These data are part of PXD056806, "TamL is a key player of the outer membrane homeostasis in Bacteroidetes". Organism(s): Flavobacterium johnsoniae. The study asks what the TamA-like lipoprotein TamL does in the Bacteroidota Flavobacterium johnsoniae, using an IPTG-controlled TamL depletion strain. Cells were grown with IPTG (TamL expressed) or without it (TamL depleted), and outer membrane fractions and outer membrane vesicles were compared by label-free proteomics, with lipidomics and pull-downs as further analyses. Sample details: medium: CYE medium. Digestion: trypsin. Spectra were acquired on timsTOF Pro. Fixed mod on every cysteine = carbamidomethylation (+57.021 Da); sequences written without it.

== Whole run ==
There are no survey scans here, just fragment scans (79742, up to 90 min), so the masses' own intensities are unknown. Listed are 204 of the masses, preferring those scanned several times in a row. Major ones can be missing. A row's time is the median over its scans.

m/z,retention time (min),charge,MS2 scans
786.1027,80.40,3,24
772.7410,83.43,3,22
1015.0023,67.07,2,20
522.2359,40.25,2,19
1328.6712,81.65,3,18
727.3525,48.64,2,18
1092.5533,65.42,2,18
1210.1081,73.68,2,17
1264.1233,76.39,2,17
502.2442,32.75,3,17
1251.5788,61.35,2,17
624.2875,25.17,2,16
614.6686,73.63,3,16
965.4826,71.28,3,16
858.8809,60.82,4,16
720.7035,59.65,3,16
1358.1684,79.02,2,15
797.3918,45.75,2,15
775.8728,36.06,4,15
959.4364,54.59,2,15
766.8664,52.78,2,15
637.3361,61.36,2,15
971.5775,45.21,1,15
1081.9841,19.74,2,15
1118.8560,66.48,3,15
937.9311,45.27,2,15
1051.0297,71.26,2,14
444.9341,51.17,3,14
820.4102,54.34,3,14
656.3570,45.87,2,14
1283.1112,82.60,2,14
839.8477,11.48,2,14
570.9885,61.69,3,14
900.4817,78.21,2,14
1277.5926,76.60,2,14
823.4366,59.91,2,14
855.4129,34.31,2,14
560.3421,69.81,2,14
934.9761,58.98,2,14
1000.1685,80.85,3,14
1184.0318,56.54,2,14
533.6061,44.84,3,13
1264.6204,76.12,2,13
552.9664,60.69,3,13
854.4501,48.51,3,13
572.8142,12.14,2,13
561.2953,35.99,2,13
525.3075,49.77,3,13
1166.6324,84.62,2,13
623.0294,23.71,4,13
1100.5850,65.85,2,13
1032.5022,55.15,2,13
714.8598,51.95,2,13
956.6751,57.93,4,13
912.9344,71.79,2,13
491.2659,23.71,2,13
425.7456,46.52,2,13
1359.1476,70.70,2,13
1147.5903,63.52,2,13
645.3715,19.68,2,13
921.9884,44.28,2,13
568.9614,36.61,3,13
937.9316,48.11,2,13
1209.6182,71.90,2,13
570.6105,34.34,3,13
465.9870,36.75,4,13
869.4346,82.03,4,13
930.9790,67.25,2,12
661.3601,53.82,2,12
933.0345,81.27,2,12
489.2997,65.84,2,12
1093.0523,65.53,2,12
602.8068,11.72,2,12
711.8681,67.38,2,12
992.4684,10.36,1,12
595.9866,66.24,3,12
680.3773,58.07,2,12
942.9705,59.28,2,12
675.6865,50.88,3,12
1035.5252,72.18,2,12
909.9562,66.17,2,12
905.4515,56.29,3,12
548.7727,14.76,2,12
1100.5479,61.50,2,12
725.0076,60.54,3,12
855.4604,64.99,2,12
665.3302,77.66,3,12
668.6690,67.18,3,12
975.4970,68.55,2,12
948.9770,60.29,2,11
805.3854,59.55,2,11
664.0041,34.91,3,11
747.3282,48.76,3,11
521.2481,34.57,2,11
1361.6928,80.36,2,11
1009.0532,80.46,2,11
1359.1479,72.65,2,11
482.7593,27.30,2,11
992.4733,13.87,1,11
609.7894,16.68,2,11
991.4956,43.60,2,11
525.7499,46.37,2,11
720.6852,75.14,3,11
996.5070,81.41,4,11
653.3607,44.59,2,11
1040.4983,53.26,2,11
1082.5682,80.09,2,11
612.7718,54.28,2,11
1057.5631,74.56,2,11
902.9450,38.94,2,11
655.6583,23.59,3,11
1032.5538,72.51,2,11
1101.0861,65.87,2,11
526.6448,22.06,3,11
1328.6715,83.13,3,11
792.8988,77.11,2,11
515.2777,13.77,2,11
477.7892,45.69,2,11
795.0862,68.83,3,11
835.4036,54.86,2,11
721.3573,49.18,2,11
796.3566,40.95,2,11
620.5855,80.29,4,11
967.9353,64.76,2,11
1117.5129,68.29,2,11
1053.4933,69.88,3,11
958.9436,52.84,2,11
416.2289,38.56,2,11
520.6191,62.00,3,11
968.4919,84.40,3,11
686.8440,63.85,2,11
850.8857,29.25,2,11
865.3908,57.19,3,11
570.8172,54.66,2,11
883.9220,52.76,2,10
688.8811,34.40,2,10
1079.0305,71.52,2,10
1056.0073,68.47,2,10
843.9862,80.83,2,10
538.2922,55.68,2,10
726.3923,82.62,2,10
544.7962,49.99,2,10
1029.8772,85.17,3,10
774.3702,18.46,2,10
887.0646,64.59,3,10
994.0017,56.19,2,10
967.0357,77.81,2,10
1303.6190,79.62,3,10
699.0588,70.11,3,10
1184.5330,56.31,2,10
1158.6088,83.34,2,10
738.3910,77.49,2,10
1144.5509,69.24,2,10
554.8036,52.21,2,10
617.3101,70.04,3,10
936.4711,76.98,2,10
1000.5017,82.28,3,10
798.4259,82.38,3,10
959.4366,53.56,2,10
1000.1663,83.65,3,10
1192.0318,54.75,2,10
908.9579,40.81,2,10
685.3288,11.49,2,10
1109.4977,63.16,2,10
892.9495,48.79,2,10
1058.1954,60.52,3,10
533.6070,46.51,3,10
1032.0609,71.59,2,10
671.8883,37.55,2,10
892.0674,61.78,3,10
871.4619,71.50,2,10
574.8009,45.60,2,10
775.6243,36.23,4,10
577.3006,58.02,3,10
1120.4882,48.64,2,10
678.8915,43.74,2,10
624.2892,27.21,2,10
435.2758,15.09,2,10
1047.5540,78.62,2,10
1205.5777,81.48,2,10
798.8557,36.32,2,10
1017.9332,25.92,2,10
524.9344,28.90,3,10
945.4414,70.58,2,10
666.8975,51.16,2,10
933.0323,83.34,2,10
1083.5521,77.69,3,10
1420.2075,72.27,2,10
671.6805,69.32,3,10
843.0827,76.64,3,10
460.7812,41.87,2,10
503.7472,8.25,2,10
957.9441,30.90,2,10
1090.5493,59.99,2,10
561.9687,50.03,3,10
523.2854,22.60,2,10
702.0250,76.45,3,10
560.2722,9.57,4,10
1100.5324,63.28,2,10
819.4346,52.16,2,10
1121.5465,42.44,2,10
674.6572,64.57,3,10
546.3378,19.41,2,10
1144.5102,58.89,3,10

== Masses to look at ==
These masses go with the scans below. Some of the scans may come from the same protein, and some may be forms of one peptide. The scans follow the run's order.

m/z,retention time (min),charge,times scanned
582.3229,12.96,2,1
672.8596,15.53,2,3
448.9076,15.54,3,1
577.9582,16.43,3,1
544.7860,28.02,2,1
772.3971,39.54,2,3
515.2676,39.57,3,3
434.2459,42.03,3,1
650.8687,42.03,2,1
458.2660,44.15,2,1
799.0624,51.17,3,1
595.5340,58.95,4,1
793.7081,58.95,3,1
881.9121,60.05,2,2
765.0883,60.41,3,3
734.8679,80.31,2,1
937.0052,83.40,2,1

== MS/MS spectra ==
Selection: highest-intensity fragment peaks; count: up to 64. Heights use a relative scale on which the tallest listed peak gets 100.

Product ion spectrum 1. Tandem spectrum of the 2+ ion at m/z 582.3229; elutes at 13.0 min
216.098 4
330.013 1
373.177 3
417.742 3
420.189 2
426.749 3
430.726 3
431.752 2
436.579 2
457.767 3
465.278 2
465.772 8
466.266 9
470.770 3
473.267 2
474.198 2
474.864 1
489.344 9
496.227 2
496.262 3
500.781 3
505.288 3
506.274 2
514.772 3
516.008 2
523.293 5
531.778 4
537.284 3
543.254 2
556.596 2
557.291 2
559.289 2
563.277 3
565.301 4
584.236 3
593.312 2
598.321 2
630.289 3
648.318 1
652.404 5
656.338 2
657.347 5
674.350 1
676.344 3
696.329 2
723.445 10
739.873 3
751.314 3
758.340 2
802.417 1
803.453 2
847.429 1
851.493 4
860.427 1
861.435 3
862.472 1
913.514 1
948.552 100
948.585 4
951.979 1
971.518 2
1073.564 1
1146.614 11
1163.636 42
Ranking: {"TNPQAYTIKK": 0.99}
Marked peaks:
489.344 → y4
652.404 → y5
723.445 → y6
851.493 → y7
948.552 → y8
216.098 → b2
417.742 → y7-17^2+
465.772 → y8-18^2+
466.266 → y8-17^2+
523.293 → y9-17^2+
758.340 → b7-18
1163.636 → p
674.350 → internal PQAYTI

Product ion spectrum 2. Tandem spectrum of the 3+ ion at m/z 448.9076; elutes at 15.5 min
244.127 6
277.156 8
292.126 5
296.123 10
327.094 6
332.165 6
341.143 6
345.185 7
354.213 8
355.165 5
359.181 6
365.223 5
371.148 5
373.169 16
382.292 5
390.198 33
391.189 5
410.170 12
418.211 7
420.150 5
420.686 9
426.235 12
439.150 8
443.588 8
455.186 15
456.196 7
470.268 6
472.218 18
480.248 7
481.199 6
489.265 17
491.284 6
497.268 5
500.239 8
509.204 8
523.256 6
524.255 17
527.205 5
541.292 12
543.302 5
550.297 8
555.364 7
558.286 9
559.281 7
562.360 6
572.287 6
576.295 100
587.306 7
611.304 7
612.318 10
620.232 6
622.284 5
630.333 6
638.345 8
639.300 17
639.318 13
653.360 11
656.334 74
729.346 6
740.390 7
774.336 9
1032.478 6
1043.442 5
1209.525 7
Ranking: {"ALKDNNISVNEK": 0.90}
Marked peaks:
390.198 → y3
489.265 → y4
576.295 → y5
1032.478 → y9
656.334 → b6
373.169 → y3-17
558.286 → y5-18
559.281 → y5-17
572.287 → y10-17^2+
639.318 → b6-17
244.127 → internal KD

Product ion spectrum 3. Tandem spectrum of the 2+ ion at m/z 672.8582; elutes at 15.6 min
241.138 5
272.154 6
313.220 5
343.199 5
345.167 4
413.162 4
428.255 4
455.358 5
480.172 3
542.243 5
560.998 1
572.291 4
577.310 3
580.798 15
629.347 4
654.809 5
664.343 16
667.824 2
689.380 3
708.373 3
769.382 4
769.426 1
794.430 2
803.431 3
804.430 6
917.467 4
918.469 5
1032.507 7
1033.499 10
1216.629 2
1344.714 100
Ranking: {"ALKDNNISVNEK": 0.99}
Marked peaks:
689.380 → y6
803.431 → y7
917.467 → y8
1032.507 → y9
580.798 → y10^2+
313.220 → b3
428.255 → b4
769.426 → b7
572.291 → y10-17^2+
664.343 → p-17^2+
1344.714 → p

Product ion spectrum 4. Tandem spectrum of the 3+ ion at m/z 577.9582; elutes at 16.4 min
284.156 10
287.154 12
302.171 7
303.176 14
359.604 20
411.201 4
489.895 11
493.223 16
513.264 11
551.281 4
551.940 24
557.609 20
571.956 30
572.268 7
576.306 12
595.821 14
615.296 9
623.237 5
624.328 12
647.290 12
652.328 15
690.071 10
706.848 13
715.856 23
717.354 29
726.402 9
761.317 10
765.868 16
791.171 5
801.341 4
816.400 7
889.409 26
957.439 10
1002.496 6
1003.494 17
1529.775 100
Ranking: {"TTVQNSVLKDNNDQR": 0.99}
Marked peaks:
303.176 → y2
761.317 → y6
889.409 → y7
1002.496 → y8
551.281 → y9^2+
715.856 → y12^2+
1529.775 → y13
302.171 → b3
284.156 → b3-18
706.848 → b13-17^2+
571.956 → p-18^3+

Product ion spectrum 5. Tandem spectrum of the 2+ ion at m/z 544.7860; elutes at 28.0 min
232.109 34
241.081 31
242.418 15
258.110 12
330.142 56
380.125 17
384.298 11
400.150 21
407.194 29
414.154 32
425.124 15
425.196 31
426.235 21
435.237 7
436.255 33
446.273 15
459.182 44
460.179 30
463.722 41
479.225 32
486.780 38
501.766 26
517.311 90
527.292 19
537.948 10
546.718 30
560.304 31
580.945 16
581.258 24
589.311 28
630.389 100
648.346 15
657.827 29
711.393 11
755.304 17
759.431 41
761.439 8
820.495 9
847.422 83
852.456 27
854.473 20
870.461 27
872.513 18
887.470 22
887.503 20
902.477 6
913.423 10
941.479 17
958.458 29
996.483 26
Ranking: {"SNQEIAALSR": 0.99}
Marked peaks:
446.273 → y4
517.311 → y5
630.389 → y6
759.431 → y7
887.503 → y8
330.142 → b3
459.182 → b4
870.461 → y8-17

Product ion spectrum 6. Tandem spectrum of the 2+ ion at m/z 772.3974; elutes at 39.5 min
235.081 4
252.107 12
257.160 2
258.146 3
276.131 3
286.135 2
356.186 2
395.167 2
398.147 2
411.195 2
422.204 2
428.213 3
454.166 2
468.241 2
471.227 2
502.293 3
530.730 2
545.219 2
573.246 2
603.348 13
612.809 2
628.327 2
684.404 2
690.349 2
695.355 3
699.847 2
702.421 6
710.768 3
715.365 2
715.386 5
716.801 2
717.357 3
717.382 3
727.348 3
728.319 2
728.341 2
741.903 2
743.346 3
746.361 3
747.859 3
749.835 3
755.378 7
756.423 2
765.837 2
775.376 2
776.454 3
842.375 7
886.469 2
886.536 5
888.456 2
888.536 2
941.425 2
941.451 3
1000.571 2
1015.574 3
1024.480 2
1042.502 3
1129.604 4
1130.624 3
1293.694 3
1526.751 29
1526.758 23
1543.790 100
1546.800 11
Ranking: {"NHYNELAVTLNQK": 0.99}
Marked peaks:
502.293 → y4
603.348 → y5
702.421 → y6
886.536 → y8
1015.574 → y9
1129.604 → y10
715.365 → y12^2+
252.107 → b2
842.375 → b7
941.451 → b8
471.227 → b8^2+
1042.502 → b9
257.160 → y2-18
258.146 → y2-17
684.404 → y6-18
756.423 → y7-17
235.081 → b2-17
398.147 → b3-17
1024.480 → b9-18
690.349 → b12-18^2+
1543.790 → p
428.213 → internal NELA

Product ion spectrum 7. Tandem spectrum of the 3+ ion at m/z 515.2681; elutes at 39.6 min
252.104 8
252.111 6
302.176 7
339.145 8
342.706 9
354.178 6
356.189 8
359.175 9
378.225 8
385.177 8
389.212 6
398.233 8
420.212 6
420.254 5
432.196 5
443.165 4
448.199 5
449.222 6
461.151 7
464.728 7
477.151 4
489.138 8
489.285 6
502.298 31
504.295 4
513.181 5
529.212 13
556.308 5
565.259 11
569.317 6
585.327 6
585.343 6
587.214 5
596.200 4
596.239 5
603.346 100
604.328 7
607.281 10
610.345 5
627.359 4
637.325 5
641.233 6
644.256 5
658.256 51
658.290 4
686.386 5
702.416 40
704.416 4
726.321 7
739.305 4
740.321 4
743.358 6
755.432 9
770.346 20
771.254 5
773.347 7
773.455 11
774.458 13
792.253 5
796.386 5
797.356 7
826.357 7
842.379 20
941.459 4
Same neutral mass as scan 6, at another charge and at about the same time. The peaks in common include scan 6's b2, b7, b8, y4, y5 and y6.
Ranking: {"NHYNELAVTLNQK": 0.99}
Marked peaks:
389.212 → y3
502.298 → y4
603.346 → y5
302.176 → y5^2+
702.416 → y6
773.455 → y7
252.111 → b2
529.212 → b4
658.256 → b5
842.379 → b7
941.459 → b8
585.343 → y5-18
342.706 → y6-18^2+
755.432 → y7-18
378.225 → y7-18^2+
556.308 → y10-18^2+
641.233 → b5-17

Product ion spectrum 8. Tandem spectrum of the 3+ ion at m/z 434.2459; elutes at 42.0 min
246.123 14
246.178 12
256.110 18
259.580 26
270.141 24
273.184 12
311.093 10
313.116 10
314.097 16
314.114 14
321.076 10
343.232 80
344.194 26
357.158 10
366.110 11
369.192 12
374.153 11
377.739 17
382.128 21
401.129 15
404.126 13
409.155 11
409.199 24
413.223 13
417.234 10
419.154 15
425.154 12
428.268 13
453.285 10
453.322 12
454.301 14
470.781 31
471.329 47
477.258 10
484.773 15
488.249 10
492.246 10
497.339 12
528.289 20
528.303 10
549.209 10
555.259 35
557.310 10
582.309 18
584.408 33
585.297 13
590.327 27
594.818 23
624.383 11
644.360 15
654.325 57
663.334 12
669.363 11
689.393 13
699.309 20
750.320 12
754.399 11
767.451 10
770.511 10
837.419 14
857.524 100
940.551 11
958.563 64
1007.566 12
Ranking: {"IDNTSWIKPVK": 0.99}
Marked peaks:
246.178 → y2
343.232 → y3
471.329 → y4
584.408 → y5
857.524 → y7
958.563 → y8
528.289 → b9^2+
454.301 → y4-17
940.551 → y8-18
470.781 → y8-18^2+
528.303 → y9-17^2+
699.309 → b6-18
488.249 → internal TSWI

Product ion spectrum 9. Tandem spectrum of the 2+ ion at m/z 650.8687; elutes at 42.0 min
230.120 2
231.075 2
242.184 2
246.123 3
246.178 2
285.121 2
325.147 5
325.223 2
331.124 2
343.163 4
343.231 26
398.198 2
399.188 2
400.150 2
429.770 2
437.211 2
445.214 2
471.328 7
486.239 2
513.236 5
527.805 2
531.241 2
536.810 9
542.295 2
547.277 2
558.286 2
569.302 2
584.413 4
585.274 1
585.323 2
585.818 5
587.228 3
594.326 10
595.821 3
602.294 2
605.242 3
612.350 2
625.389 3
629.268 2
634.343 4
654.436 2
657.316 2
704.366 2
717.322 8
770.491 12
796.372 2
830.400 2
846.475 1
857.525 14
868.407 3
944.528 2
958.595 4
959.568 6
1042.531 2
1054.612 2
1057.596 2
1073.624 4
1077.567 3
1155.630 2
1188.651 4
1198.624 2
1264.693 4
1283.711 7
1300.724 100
The same neutral mass as scan 8, in a different charge state and at about the same time. The peaks in common include that scan's y2, y3, y4, y5 and y7.
Ranking: {"IDNTSWIKPVK": 0.99}
Marked peaks:
246.178 → y2
343.231 → y3
471.328 → y4
584.413 → y5
770.491 → y6
857.525 → y7
536.810 → y9^2+
594.326 → y10^2+
343.163 → b3
531.241 → b5
717.322 → b6
830.400 → b7
325.223 → y3-18
1054.612 → y9-18
527.805 → y9-18^2+
585.323 → y10-18^2+
585.818 → y10-17^2+
325.147 → b3-18
513.236 → b5-18
569.302 → b10-17^2+
1300.724 → p
331.124 → internal DNT

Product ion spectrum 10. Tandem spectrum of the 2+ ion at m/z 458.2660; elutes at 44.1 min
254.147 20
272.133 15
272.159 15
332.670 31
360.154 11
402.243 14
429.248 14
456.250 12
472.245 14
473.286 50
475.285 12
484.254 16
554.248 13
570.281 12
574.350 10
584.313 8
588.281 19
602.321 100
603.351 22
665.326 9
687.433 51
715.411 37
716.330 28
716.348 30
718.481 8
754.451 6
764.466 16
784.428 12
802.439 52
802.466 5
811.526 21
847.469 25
Ranking: {"LSLEAINR": 0.99}
Marked peaks:
402.243 → y3
473.286 → y4
602.321 → y5
715.411 → y6
802.439 → y7
272.133 → y2-17
456.250 → y4-17
584.313 → y5-18
784.428 → y7-18

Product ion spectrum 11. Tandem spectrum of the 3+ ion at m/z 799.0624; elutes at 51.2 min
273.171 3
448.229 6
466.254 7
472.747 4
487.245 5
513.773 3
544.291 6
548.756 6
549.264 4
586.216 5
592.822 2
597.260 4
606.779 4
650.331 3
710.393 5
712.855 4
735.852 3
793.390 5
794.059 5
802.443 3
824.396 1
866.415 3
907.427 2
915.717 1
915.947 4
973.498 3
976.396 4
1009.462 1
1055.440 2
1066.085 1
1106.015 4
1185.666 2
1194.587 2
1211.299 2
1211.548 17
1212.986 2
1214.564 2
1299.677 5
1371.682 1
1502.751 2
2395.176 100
Ranking: {"FVMEFSLQNDGTPTYNLKYK": 0.60}
Marked peaks:
592.822 → y10^2+
1299.677 → y11
650.331 → y11^2+
1211.548 → b10
793.390 → p-17^3+
2395.176 → p

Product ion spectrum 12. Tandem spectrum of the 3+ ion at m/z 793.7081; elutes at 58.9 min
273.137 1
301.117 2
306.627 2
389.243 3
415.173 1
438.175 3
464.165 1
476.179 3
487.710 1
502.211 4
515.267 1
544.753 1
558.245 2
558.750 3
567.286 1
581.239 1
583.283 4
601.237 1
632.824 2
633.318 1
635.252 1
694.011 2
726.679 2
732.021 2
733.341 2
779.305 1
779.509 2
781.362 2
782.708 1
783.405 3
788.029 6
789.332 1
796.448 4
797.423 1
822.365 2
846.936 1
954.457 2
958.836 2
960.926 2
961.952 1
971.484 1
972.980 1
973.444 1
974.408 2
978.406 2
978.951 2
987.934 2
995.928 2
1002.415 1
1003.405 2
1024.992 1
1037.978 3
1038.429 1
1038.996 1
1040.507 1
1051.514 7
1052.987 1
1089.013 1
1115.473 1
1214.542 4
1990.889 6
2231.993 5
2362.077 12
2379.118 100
Ranking: {"GENHYSQWIVNHYQYAIEK": 0.99}
Marked peaks:
389.243 → y3
1051.514 → y8
583.283 → y9^2+
632.824 → y10^2+
971.484 → y15^2+
301.117 → b3
438.175 → b4
601.237 → b5
1002.415 → b8
1115.473 → b9
558.245 → b9^2+
1214.542 → b10
733.341 → b12^2+
1990.889 → b16
995.928 → b16^2+
974.408 → a8
788.029 → p-17^3+
2379.118 → p
415.173 → internal NHY

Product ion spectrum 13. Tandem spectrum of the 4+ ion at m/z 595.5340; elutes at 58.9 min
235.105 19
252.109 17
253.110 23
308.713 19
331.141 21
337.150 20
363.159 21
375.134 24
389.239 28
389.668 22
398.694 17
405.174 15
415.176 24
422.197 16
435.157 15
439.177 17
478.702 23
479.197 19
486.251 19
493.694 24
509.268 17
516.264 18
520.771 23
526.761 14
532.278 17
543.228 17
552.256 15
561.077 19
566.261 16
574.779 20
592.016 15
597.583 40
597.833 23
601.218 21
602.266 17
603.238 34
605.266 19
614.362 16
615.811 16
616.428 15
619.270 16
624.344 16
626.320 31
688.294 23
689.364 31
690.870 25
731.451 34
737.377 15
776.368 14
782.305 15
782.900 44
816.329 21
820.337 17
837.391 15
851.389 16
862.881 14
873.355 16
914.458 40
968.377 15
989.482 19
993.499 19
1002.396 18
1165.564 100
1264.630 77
Ranking: {"GENHYSQWIVNHYQYAIEK": 0.90}
Marked peaks:
389.239 → y3
914.458 → y7
1165.564 → y9
1264.630 → y10
689.364 → y11^2+
816.329 → b7
1002.396 → b8
574.779 → y9-17^2+
543.228 → internal NHYQ

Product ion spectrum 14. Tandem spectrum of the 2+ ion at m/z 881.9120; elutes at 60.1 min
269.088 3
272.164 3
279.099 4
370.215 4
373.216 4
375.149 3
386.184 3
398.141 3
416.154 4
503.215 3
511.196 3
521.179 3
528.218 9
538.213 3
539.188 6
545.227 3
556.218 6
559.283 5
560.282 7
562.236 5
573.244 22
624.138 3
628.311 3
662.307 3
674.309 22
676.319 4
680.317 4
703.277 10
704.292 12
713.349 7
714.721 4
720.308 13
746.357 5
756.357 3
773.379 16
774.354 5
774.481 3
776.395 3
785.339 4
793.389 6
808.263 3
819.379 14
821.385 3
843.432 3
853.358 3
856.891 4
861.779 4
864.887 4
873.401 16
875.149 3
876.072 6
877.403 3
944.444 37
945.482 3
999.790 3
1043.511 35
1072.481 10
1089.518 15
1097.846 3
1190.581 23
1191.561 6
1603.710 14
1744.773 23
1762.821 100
Ranking: {"GTNNWFVGNVN[Deamidated]GETPR": 0.90}
Marked peaks:
373.216 → y3
559.283 → y5
674.309 → y6
773.379 → y7
944.444 → y9
1043.511 → y10
1190.581 → y11
573.244 → b5
720.308 → b6
819.379 → b7
1089.518 → b10
756.357 → y7-17
680.317 → y12-17^2+
556.218 → b5-17
703.277 → b6-17
1072.481 → b10-17
873.401 → p-17^2+
1762.821 → p

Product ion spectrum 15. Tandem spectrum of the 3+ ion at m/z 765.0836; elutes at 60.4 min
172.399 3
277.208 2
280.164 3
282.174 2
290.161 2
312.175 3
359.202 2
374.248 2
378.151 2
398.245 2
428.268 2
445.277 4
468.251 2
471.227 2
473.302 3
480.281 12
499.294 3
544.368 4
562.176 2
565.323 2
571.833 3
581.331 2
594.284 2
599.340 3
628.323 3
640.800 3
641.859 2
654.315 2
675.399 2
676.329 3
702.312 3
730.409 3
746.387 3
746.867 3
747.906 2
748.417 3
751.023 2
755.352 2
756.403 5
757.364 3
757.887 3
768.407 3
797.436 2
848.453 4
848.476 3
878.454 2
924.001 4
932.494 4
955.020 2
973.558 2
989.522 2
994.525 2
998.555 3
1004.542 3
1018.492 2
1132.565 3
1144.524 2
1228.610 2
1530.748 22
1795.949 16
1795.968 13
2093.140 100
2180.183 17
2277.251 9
Ranking: {"LSPSLTTVSQHGIEIGEVAAKR": 0.99}
Marked peaks:
374.248 → y3
730.409 → y7
571.833 → y11^2+
747.906 → y14^2+
797.436 → y15^2+
1795.968 → y17
955.020 → y18^2+
998.555 → y19^2+
2093.140 → y20
2180.183 → y21
599.340 → b6
428.268 → y4-17
989.522 → y19-18^2+
280.164 → b3-18
480.281 → b5-18
581.331 → b6-18

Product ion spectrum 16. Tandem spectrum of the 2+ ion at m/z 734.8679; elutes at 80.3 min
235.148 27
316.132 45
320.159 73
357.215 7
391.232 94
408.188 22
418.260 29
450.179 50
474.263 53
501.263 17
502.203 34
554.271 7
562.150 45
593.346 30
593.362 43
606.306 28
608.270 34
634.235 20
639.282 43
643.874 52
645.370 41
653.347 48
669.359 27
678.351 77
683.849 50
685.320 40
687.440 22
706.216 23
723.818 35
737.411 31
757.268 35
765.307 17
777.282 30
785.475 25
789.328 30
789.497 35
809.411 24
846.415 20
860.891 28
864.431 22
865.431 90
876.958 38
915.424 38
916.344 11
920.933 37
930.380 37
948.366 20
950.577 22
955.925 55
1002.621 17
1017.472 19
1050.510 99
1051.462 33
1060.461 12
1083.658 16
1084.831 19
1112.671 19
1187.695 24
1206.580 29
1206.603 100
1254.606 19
Ranking: {"YVGVWWEMITGK": 0.99}
Marked peaks:
418.260 → y4
678.351 → y6
864.431 → y7
1050.510 → y8
1206.603 → y10
653.347 → y11^2+
320.159 → b3
1051.462 → b8
846.415 → y7-18
235.148 → a2

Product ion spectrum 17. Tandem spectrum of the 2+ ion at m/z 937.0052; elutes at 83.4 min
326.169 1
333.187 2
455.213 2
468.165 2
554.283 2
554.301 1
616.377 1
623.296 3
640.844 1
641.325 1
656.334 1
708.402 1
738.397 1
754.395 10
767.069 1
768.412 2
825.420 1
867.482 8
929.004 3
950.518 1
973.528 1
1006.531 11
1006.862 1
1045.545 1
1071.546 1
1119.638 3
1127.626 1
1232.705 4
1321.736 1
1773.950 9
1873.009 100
Ranking: {"VPEDISIIGFADGILASR": 0.90}
Marked peaks:
333.187 → y3
616.377 → y6
1006.531 → y10
1232.705 → y12
1773.950 → y17
326.169 → b3
554.283 → b5
641.325 → b6
754.395 → b7
867.482 → b8
708.402 → y14-17^2+
623.296 → b6-18
1873.009 → p
455.213 → internal PEDI

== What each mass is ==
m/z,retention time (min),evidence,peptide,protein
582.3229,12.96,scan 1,TNPQAYTIKK,Candidate alpha-glucosidase Glycoside hydrolase family 97 (A5FK37)
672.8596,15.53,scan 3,ALKDNNISVNEK,"Transcriptional regulator, LacI family (A5FJH4)"
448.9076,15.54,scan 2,ALKDNNISVNEK,"Transcriptional regulator, LacI family (A5FJH4)"
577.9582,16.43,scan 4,TTVQNSVLKDNNDQR,GlcNAc-PI de-N-acetylase (A0A1M5SIW9)
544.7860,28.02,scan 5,SNQEIAALSR,GlcNAc-PI de-N-acetylase (A0A1M5SIW9)
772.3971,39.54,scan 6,NHYNELAVTLNQK,Candidate alpha-glucosidase Glycoside hydrolase family 97 (A5FK37)
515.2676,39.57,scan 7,NHYNELAVTLNQK,Candidate alpha-glucosidase Glycoside hydrolase family 97 (A5FK37)
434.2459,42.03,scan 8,IDNTSWIKPVK,Candidate alpha-glucosidase Glycoside hydrolase family 97 (A5FK37)
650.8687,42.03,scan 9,IDNTSWIKPVK,Candidate alpha-glucosidase Glycoside hydrolase family 97 (A5FK37)
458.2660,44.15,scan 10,LSLEAINR,GlcNAc-PI de-N-acetylase (A0A1M5SIW9)
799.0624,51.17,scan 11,FVMEFSLQNDGTPTYNLKYK (uncertain),"Candidate alpha-glucosidase Glycoside hydrolase family 97 (A5FK37), if the peptide is right"
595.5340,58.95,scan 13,GENHYSQWIVNHYQYAIEK,Candidate alpha-glucosidase Glycoside hydrolase family 97 (A5FK37)
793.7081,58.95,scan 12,GENHYSQWIVNHYQYAIEK,Candidate alpha-glucosidase Glycoside hydrolase family 97 (A5FK37)
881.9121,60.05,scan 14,GTNNWFVGNVN[Deamidated]GETPR,Candidate alpha-glucosidase Glycoside hydrolase family 97 (A5FK37)
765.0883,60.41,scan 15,LSPSLTTVSQHGIEIGEVAAKR,"Transcriptional regulator, LacI family (A5FJH4)"
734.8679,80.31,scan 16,YVGVWWEMITGK,Candidate alpha-glucosidase Glycoside hydrolase family 97 (A5FK37)
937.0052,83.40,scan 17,VPEDISIIGFADGILASR,"Transcriptional regulator, LacI family (A5FJH4)"

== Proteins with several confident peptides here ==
- Scans 1, 6, 7, 8, 9, 12, 13, 14 and 16: 6 peptides of Candidate alpha-glucosidase Glycoside hydrolase family 97 (Fjoh_1400, A5FK37). These scans cover residues 100-112, 293-315, 455-473, 623-638 and 668-677 of its 704 residues. Scan 11 may belong here too.
- Scans 2, 3, 15 and 17: 3 peptides of Transcriptional regulator, LacI family (Fjoh_1615, A5FJH4). These scans cover residues 209-220, 268-285 and 287-308 of its 341 residues.
- Scans 4, 5 and 10: 3 peptides of GlcNAc-PI de-N-acetylase (SAMN05444388_11021, A0A1M5SIW9). These scans cover residues 244-253, 380-387 and 405-419 of its 843 residues.